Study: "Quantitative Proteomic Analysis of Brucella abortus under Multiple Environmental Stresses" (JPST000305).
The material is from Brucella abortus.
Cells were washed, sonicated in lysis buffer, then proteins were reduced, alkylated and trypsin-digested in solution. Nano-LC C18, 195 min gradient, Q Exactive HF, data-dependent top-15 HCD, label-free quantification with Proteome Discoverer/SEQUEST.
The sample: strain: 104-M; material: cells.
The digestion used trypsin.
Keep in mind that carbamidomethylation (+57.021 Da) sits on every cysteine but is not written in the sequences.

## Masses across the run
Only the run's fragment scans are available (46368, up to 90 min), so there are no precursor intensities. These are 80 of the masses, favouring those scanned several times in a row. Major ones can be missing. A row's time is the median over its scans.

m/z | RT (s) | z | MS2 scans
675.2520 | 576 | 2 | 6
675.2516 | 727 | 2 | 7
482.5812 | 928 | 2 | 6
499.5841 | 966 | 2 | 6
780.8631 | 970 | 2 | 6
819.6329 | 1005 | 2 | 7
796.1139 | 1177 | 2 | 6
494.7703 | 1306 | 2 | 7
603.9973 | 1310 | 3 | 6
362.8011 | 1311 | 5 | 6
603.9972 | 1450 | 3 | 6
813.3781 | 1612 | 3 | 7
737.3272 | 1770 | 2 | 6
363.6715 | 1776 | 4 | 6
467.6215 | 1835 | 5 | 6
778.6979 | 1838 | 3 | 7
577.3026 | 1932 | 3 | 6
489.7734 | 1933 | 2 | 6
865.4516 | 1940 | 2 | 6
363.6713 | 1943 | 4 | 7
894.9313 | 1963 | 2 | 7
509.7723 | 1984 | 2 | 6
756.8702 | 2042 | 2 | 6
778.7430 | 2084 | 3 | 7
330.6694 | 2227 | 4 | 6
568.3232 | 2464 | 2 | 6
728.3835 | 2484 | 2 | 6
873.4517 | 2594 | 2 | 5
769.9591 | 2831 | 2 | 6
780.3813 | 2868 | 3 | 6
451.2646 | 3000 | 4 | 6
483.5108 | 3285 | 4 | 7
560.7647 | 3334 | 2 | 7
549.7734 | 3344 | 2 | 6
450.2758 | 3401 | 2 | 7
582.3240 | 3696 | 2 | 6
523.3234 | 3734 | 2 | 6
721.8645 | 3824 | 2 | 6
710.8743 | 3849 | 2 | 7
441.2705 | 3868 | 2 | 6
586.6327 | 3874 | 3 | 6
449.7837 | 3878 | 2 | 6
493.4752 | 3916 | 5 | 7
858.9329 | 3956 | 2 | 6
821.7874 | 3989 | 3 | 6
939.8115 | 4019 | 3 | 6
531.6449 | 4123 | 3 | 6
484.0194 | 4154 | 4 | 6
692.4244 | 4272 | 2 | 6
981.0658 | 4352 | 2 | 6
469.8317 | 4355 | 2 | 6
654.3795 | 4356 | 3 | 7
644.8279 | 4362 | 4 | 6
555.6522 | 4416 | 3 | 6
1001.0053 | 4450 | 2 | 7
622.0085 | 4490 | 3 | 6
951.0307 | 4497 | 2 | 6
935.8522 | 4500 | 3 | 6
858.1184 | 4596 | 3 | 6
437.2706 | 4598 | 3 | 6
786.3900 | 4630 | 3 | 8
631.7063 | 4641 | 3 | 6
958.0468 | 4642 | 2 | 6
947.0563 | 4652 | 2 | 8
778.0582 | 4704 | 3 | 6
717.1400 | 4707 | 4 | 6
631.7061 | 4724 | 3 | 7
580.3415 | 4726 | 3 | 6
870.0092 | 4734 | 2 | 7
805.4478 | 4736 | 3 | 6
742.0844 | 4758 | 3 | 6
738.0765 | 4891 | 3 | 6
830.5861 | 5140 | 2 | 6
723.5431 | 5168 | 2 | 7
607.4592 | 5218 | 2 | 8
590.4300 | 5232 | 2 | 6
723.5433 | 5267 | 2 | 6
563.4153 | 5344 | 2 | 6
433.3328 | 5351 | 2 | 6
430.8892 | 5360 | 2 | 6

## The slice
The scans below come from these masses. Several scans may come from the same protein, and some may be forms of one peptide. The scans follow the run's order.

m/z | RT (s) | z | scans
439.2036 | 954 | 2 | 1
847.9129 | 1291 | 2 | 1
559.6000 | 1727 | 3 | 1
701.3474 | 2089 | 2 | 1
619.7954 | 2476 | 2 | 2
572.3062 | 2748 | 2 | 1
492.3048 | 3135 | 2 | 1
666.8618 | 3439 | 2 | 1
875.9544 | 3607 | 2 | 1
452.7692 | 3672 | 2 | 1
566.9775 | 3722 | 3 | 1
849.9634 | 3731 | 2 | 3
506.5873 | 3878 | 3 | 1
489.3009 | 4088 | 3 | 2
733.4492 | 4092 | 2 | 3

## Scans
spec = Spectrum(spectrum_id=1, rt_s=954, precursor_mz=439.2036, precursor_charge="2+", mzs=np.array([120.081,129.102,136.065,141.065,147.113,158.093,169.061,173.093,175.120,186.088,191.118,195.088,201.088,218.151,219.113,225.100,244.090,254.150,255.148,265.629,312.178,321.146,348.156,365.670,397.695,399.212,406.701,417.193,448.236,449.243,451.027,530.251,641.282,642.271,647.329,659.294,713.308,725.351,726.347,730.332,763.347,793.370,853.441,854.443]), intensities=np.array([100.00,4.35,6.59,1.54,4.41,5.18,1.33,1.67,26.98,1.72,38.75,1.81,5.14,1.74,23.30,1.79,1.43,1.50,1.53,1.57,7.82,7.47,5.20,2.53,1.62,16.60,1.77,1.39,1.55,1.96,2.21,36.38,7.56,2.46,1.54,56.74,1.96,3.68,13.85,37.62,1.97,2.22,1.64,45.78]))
Proposed peptide: FAEMSHR
Confidence: firm, 99%
Alternatives: none
From: Mth938-like domain-containing protein (BruAb1_0904, Q57DL5)
Ion assignments: [(120.08, "Imm-F"), (158.09, "y1-NH3"), (173.09, "internal AE-CO"), (175.12, "y1"), (191.12, "a2"), (201.09, "internal AE"), (219.11, "b2"), (225.10, "internal SH"), (265.63, "y4^2"), (312.18, "y2"), (321.15, "y5-H2O^2"), (348.16, "b3"), (365.67, "y6^2"), (399.21, "y3"), (530.25, "y4"), (641.28, "y5-H2O"), (642.27, "y5-NH3"), (659.29, "y5"), (713.31, "y6-NH3"), (730.33, "y6")]

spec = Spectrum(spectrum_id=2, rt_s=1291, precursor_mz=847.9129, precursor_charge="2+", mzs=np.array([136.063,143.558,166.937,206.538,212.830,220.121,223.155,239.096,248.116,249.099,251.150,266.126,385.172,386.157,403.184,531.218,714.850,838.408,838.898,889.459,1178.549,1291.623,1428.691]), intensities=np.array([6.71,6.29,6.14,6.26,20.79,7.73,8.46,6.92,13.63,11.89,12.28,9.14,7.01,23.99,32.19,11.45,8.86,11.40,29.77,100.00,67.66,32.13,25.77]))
Proposed peptide: QHHISSDPMSTGAAVR selected as M+1
Confidence: good, 90%
Alternatives: none
From: Mth938-like domain-containing protein (BruAb1_0904, Q57DL5)
Ion assignments: [(223.16, "internal HI-CO"), (248.12, "b2-H2O"), (249.10, "b2-NH3"), (251.15, "internal HI"), (266.13, "b2"), (385.17, "b3-H2O"), (386.16, "b3-NH3"), (403.18, "b3"), (714.85, "y14^2"), (838.41, "precursor-H2O^2"), (838.90, "precursor-NH3^2"), (889.46, "y9"), (1178.55, "y12"), (1291.62, "y13"), (1428.69, "y14")]

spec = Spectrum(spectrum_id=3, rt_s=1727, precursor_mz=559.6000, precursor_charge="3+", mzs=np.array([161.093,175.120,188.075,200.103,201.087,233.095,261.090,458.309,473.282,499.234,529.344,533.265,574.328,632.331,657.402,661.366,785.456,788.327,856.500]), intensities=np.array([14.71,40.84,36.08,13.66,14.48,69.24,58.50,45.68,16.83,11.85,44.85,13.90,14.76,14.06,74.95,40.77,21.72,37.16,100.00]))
Proposed peptide: (-17.03)-QHHISSDPMSTGAAVR
Confidence: good, 90%
Alternatives: none
From: Mth938-like domain-containing protein (BruAb1_0904, Q57DL5)
Ion assignments: [(175.12, "y1"), (200.10, "internal GAA"), (473.28, "y5"), (499.23, "b4"), (574.33, "y6"), (661.37, "y7"), (788.33, "b7")]
Likely interfering peptide: MEAQQAALVR, charge 2, m/z 558.80; its peaks: b2 261.09, y4 458.31, y5 529.34, y6 657.40, y7 785.46, y8 856.50

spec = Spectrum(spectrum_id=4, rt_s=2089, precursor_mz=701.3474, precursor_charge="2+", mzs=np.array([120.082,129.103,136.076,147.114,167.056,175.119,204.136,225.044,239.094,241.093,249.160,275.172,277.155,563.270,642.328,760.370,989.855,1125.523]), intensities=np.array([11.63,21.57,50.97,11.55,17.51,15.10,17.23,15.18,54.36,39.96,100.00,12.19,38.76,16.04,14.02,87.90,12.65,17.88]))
Proposed peptide: YILDHPECVAGK
Confidence: good, 90%
Alternatives: none
From: Methyltransferase (BruAb1_1869, Q57B03)
Ion assignments: [(129.10, "y1-H2O"), (136.08, "Imm-Y"), (147.11, "y1"), (204.14, "y2"), (249.16, "a2"), (275.17, "y3"), (277.16, "b2"), (563.27, "y10^2"), (642.33, "b5"), (760.37, "y7")]

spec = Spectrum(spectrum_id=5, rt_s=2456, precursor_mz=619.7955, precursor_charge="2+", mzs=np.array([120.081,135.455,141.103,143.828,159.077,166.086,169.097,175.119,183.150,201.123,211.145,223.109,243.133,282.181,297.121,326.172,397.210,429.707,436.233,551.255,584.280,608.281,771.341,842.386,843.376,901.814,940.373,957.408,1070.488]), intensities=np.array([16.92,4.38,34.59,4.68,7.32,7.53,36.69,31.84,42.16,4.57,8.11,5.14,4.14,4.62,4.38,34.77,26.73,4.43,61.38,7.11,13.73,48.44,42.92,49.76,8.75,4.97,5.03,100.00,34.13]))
Proposed peptide: APIDAYGN(+0.98)GGFR
Confidence: firm, 99%
Alternatives: none
From: Mth938-like domain-containing protein (BruAb1_0904, Q57DL5)
Ion assignments: [(120.08, "Imm-F"), (141.10, "a2"), (169.10, "b2"), (175.12, "y1"), (183.15, "internal PI-CO"), (211.15, "internal PI"), (282.18, "b3"), (326.17, "internal PID"), (397.21, "b4"), (436.23, "y4"), (551.26, "y5"), (584.28, "y11^2"), (608.28, "y6"), (771.34, "y7"), (842.39, "y8"), (940.37, "y9-NH3"), (957.41, "y9"), (1070.49, "y10")]

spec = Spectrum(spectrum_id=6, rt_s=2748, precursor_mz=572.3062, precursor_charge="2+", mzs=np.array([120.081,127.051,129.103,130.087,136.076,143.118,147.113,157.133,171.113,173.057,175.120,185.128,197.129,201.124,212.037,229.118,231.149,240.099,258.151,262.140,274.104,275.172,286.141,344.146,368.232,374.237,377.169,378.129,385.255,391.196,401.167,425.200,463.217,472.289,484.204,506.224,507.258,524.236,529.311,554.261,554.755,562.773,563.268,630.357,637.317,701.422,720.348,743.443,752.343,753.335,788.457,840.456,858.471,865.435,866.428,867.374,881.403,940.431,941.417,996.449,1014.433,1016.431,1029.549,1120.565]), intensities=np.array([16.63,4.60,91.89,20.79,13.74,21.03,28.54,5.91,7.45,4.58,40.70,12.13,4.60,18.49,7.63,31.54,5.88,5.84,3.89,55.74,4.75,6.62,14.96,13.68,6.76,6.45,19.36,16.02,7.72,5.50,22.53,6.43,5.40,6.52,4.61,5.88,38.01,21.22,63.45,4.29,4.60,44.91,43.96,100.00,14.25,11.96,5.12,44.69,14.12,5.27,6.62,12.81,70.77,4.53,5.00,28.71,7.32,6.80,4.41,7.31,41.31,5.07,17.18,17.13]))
Proposed peptide: GDIDLTGSPLR
Confidence: firm, 99%
Alternatives: none
From: Acetate kinase (ackA, Q577H6)
Ion assignments: [(173.06, "b2"), (175.12, "y1"), (286.14, "b3"), (344.15, "internal DID"), (368.23, "y3-NH3"), (385.26, "y3"), (401.17, "b4"), (472.29, "y4"), (529.31, "y5"), (630.36, "y6"), (743.44, "y7"), (840.46, "y8-H2O"), (858.47, "y8")]
Likely interfering peptide: KFDDLFDDK, charge 2, m/z 571.77; its peaks: y1 147.11, y2 262.14, y3 377.17, b3 391.20, b4 506.22, y4 524.24, y5 637.32, y6 752.34, y7 867.37, b7 881.40

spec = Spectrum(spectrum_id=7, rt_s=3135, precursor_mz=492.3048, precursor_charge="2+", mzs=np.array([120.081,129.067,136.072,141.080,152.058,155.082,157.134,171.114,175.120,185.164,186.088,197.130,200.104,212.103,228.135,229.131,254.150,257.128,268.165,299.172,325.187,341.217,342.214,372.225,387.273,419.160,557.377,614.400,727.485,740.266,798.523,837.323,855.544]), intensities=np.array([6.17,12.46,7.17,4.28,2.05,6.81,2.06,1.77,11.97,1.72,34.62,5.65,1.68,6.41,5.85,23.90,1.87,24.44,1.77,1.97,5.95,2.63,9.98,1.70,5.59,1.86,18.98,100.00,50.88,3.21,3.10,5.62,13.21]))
Proposed peptide: GAGALGGLLVR
Confidence: firm, 99%
Alternatives: none
From: Lipoprotein, hypothetical (BruAb1_0754, Q57E09)
Ion assignments: [(129.07, "b2"), (171.11, "internal LG"), (175.12, "y1"), (186.09, "b3"), (200.10, "internal AGA"), (228.14, "internal LGG"), (229.13, "a4"), (257.13, "b4"), (299.17, "internal GALG"), (341.22, "internal LGGL"), (387.27, "y3"), (557.38, "y5"), (614.40, "y6"), (727.49, "y7"), (798.52, "y8"), (855.54, "y9")]

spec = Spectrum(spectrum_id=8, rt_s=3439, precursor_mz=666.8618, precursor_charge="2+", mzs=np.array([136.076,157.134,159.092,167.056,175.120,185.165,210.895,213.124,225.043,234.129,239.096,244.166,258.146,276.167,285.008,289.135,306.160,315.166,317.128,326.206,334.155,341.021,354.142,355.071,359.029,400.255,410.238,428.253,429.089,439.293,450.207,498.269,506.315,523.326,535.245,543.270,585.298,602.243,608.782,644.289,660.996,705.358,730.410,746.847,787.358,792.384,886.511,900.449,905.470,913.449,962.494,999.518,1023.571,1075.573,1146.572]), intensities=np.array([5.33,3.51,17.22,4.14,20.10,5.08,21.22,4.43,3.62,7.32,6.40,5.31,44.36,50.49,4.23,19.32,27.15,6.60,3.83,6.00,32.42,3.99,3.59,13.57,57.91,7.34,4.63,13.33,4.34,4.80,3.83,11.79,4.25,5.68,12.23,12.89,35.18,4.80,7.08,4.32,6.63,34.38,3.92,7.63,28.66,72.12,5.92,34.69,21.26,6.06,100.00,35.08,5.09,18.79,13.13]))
Proposed peptide: SGLLGLSGLSGDTR
Confidence: firm, 99%
Alternatives: none
From: Acetate kinase (ackA, Q577H6)
Ion assignments: [(175.12, "y1"), (258.15, "b3"), (276.17, "y2"), (315.17, "internal GLSG"), (400.26, "a5"), (410.24, "b5-H2O"), (428.25, "b5"), (523.33, "b6-H2O"), (535.25, "y5"), (705.36, "y7"), (792.38, "y8"), (905.47, "y9"), (962.49, "y10"), (1075.57, "y11")]
Likely interfering peptide: WFVLSDSPPER, charge 2, m/z 666.84; its peaks: b2 334.16, y4 498.27, y5 585.30, y7 787.36, y8 900.45, y9 999.52

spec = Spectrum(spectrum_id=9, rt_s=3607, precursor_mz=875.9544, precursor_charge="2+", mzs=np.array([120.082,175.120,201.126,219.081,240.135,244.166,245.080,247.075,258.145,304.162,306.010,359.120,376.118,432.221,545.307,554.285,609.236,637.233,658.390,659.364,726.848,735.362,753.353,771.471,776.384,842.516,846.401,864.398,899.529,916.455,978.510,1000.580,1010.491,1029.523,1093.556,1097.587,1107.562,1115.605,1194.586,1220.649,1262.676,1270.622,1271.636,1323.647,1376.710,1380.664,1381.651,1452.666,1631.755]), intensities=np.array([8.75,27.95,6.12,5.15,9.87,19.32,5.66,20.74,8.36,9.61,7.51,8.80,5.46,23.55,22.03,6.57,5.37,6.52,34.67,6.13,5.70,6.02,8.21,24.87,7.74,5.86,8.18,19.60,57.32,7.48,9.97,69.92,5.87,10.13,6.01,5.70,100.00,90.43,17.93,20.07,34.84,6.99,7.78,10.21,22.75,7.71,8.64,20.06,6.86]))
Proposed peptide: GSILCLPSGIHGWEPK
Confidence: good, 90%
Alternatives: none
From: Mth938-like domain-containing protein (BruAb1_0904, Q57DL5)
Ion assignments: [(240.14, "b3-H2O"), (244.17, "y2"), (258.15, "b3"), (554.29, "y10^2"), (735.36, "y6-H2O"), (1010.49, "y9"), (1107.56, "y10"), (1220.65, "y11"), (1380.66, "y12")]
Likely interfering peptide: MDENFDTGAILLQER, charge 2, m/z 876.42; its peaks: y1 175.12, b2 247.08, y2 304.16, b3 376.12, y3 432.22, y4 545.31, b5 637.23, y5 658.39, y6 771.47, y7 842.52, y8 899.53, y9 1000.58, y10 1115.61, y11 1262.68

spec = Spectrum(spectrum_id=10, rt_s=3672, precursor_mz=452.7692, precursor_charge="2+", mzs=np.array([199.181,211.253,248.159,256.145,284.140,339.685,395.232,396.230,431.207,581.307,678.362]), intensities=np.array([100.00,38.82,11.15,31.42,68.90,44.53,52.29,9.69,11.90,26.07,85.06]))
Proposed peptide: LIPWFTK
Confidence: firm, 99%
Alternatives: none
From: Methyltransferase (BruAb1_1869, Q57B03)
Ion assignments: [(199.18, "a2"), (248.16, "y2"), (256.15, "internal PW-CO"), (284.14, "internal PW"), (339.69, "y5^2"), (395.23, "y3"), (396.23, "y6^2"), (431.21, "internal PWF"), (581.31, "y4"), (678.36, "y5")]

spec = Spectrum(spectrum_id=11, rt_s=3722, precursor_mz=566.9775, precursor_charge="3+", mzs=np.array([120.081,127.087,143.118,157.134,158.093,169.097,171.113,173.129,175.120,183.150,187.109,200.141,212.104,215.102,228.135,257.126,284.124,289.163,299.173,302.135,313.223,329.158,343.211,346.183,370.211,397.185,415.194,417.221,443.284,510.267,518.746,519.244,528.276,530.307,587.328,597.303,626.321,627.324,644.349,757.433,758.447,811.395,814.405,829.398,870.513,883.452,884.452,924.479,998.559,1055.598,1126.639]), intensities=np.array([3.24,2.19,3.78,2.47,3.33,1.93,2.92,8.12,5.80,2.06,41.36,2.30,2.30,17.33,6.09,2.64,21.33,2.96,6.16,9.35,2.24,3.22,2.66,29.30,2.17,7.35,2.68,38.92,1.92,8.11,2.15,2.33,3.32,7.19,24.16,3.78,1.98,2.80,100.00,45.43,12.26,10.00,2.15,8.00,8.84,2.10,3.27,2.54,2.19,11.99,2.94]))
Proposed peptide: DVSIGTAGGAIIGGIAGGGR
Confidence: firm, 99%
Alternatives: none
From: Lipoprotein, hypothetical (BruAb1_0754, Q57E09)
Ion assignments: [(143.12, "internal IG-CO"), (158.09, "y1-NH3"), (171.11, "internal IG"), (175.12, "y1"), (187.11, "a2"), (215.10, "b2"), (228.14, "internal IGG"), (257.13, "internal AGGA"), (284.12, "b3-H2O"), (289.16, "y3"), (299.17, "internal GGAI"), (302.14, "b3"), (329.16, "y4-NH3"), (346.18, "y4"), (417.22, "y5"), (530.31, "y6"), (587.33, "y7"), (626.32, "b7-H2O"), (627.32, "y8-NH3"), (644.35, "y8"), (757.43, "y9"), (811.40, "b10-H2O"), (870.51, "y10"), (924.48, "b11-H2O"), (1055.60, "y13"), (1126.64, "y14")]

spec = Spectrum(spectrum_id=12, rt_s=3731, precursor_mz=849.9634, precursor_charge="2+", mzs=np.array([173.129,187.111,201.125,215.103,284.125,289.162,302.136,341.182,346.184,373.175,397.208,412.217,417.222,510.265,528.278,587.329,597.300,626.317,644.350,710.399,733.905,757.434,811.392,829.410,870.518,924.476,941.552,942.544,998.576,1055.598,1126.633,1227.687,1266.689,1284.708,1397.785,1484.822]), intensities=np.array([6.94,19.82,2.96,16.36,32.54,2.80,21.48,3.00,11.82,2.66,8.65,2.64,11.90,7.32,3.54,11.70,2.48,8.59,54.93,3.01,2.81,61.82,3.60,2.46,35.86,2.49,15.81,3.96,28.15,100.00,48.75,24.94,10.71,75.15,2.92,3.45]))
Same neutral mass as scan 11, in a different charge state and at about the same time. The peaks in common include scan 11's y4, y5, y7, y8, y9, y10, y13 and y14.
Proposed peptide: DVSIGTAGGAIIGGIAGGGR
Confidence: firm, 99%
Alternatives: none
From: Lipoprotein, hypothetical (BruAb1_0754, Q57E09)
Ion assignments: [(173.13, "internal SI-CO"), (187.11, "a2"), (201.13, "internal SI"), (215.10, "b2"), (284.13, "b3-H2O"), (289.16, "y3"), (302.14, "b3"), (346.18, "y4"), (397.21, "b4-H2O"), (417.22, "y5"), (587.33, "y7"), (626.32, "b7-H2O"), (644.35, "y8"), (733.91, "y18-H2O^2"), (757.43, "y9"), (811.39, "b10-H2O"), (829.41, "b10"), (870.52, "y10"), (924.48, "b11-H2O"), (941.55, "y11"), (998.58, "y12"), (1055.60, "y13"), (1126.63, "y14"), (1227.69, "y15"), (1266.69, "y16-H2O"), (1284.71, "y16"), (1397.79, "y17"), (1484.82, "y18")]

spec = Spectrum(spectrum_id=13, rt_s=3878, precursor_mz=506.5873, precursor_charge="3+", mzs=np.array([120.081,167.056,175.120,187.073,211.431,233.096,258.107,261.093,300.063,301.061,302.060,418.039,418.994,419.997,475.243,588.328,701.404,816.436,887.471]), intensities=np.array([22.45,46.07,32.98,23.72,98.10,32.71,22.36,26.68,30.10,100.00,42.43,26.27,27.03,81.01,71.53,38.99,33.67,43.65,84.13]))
Proposed peptide: MEADALADLLYHR
Confidence: firm, 99%
Alternatives: none
From: Acetate kinase (ackA, Q577H6)
Ion assignments: [(175.12, "y1"), (187.07, "internal AD"), (233.10, "a2"), (258.11, "internal ADA"), (261.09, "b2"), (475.24, "y3"), (588.33, "y4"), (701.40, "y5"), (816.44, "y6"), (887.47, "y7")]

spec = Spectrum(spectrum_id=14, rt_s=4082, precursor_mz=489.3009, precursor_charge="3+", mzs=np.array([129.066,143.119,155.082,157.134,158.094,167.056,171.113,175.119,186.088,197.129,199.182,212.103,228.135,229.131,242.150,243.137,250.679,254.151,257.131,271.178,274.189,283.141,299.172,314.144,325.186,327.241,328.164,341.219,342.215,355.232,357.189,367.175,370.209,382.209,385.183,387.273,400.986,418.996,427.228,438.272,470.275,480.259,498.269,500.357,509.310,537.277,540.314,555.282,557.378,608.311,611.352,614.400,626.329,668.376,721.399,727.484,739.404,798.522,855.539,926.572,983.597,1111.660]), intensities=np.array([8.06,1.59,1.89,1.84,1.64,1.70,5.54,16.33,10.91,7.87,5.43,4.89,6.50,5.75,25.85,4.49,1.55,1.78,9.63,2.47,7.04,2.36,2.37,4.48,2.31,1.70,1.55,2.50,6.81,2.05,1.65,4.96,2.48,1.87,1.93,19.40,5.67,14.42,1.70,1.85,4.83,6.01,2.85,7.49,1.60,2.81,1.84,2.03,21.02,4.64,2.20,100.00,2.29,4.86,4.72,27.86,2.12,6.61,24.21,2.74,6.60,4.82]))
Relative to scan 7, the neutral mass is about 482.29 Da heavier. The peaks in common include that scan's b2, y1, y3, y5, y6, y7, y8 and y9. Shifted by that mass: that scan's b3 to 668.38 (b9 here), b4 to 739.40 (b10 here).
Proposed peptide: GALIGAGAGALGGLLVR
Confidence: firm, 99%
Alternatives: none
From: Lipoprotein, hypothetical (BruAb1_0754, Q57E09)
Ion assignments: [(129.07, "b2"), (143.12, "internal IG-CO"), (158.09, "y1-NH3"), (171.11, "internal IG"), (175.12, "y1"), (186.09, "internal GAG"), (228.14, "internal LGG"), (242.15, "b3"), (250.68, "y4^2"), (274.19, "y2"), (299.17, "internal IGAG"), (327.24, "a4"), (341.22, "internal LGGL"), (355.23, "b4"), (387.27, "y3"), (500.36, "y4"), (540.31, "b7"), (557.38, "y5"), (611.35, "b8"), (614.40, "y6"), (668.38, "b9"), (721.40, "b10-H2O"), (727.48, "y7"), (739.40, "b10"), (798.52, "y8"), (855.54, "y9"), (926.57, "y10"), (983.60, "y11"), (1111.66, "y13")]

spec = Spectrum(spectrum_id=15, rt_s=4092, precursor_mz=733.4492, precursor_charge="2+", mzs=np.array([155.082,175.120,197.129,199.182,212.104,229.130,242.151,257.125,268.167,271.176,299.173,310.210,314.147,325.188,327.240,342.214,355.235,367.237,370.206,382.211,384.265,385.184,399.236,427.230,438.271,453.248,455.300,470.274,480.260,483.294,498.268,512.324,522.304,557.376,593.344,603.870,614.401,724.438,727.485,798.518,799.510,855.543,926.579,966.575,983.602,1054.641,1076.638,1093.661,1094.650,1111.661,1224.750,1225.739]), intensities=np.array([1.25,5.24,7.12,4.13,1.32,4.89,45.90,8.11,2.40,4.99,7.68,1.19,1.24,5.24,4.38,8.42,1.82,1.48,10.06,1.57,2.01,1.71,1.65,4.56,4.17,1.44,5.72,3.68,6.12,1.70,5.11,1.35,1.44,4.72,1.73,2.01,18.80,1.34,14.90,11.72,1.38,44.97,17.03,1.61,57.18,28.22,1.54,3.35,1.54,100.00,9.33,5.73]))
The same neutral mass as scan 14, at another charge and at about the same time. Shared peaks include that scan's y5, y6, y7, y8, y9, y10, y11 and y13.
Proposed peptide: GALIGAGAGALGGLLVR
Confidence: firm, 99%
Alternatives: none
From: Lipoprotein, hypothetical (BruAb1_0754, Q57E09)
Ion assignments: [(175.12, "y1"), (242.15, "b3"), (257.13, "internal GAGA"), (299.17, "internal IGAG"), (327.24, "a4"), (355.24, "b4"), (455.30, "a6"), (483.29, "b6"), (522.30, "b7-H2O"), (557.38, "y5"), (593.34, "b8-H2O"), (614.40, "y6"), (724.44, "precursor-H2O^2"), (727.49, "y7"), (798.52, "y8"), (855.54, "y9"), (926.58, "y10"), (966.58, "y11-NH3"), (983.60, "y11"), (1054.64, "y12"), (1111.66, "y13"), (1224.75, "y14")]

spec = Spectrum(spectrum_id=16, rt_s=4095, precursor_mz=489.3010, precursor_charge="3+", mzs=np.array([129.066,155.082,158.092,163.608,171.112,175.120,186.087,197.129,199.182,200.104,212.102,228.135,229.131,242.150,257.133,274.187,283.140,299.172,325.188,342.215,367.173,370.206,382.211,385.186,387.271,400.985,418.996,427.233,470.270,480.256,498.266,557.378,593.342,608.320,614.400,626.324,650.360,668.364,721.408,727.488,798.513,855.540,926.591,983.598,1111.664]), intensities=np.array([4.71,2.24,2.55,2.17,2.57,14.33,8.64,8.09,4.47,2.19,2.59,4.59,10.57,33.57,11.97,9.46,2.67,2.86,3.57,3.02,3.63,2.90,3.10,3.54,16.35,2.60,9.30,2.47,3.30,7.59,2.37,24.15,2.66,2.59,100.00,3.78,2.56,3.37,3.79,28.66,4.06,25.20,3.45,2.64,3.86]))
The same precursor as scan 14 and at about the same time. Recurring here: scan 14's y5, y6, y7, y8, y9, y10, y11 and y13.
Proposed peptide: GALIGAGAGALGGLLVR
Confidence: firm, 99%
Alternatives: none
From: Lipoprotein, hypothetical (BruAb1_0754, Q57E09)
Ion assignments: [(129.07, "b2"), (158.09, "y1-NH3"), (171.11, "internal IG"), (175.12, "y1"), (186.09, "internal GAG"), (200.10, "internal AGA"), (228.14, "internal LGG"), (242.15, "b3"), (274.19, "y2"), (299.17, "internal IGAG"), (387.27, "y3"), (557.38, "y5"), (593.34, "b8-H2O"), (614.40, "y6"), (650.36, "b9-H2O"), (668.36, "b9"), (721.41, "b10-H2O"), (727.49, "y7"), (798.51, "y8"), (855.54, "y9"), (926.59, "y10"), (983.60, "y11"), (1111.66, "y13")]

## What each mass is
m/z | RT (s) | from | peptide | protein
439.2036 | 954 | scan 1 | FAEMSHR | Mth938-like domain-containing protein (Q57DL5)
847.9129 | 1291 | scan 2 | QHHISSDPMSTGAAVR selected as M+1 | Mth938-like domain-containing protein (Q57DL5)
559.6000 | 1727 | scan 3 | (-17.03)-QHHISSDPMSTGAAVR | Mth938-like domain-containing protein (Q57DL5)
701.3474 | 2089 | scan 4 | YILDHPECVAGK | Methyltransferase (Q57B03)
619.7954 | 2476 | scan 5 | APIDAYGN(+0.98)GGFR | Mth938-like domain-containing protein (Q57DL5)
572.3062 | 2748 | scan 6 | GDIDLTGSPLR | ackA
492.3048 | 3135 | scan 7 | GAGALGGLLVR | Lipoprotein, hypothetical (Q57E09)
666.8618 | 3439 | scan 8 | SGLLGLSGLSGDTR | ackA
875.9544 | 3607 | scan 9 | GSILCLPSGIHGWEPK | Mth938-like domain-containing protein (Q57DL5)
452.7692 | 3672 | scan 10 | LIPWFTK | Methyltransferase (Q57B03)
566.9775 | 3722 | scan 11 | DVSIGTAGGAIIGGIAGGGR | Lipoprotein, hypothetical (Q57E09)
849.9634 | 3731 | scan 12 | DVSIGTAGGAIIGGIAGGGR | Lipoprotein, hypothetical (Q57E09)
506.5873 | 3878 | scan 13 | MEADALADLLYHR | ackA
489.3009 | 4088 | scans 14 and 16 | GALIGAGAGALGGLLVR | Lipoprotein, hypothetical (Q57E09)
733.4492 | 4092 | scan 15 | GALIGAGAGALGGLLVR | Lipoprotein, hypothetical (Q57E09)

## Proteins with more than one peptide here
- Scans 1, 2, 3, 5 and 9: 4 peptides of Mth938-like domain-containing protein (BruAb1_0904, Q57DL5). These scans cover residues 16-50 and 94-109 of its 129 residues.
- Scans 4 and 10: 2 peptides of Methyltransferase (BruAb1_1869, Q57B03). These scans cover residues 70-81 and 161-167 of its 218 residues.
- Scans 6, 8 and 13: 3 peptides of Acetate kinase (ackA, Q577H6). These scans cover residues 33-43 and 257-283 of its 401 residues.
- Scans 7, 11, 12, 14, 15 and 16: 3 peptides of Lipoprotein, hypothetical (BruAb1_0754, Q57E09). These scans cover residues 23-59 of its 82 residues.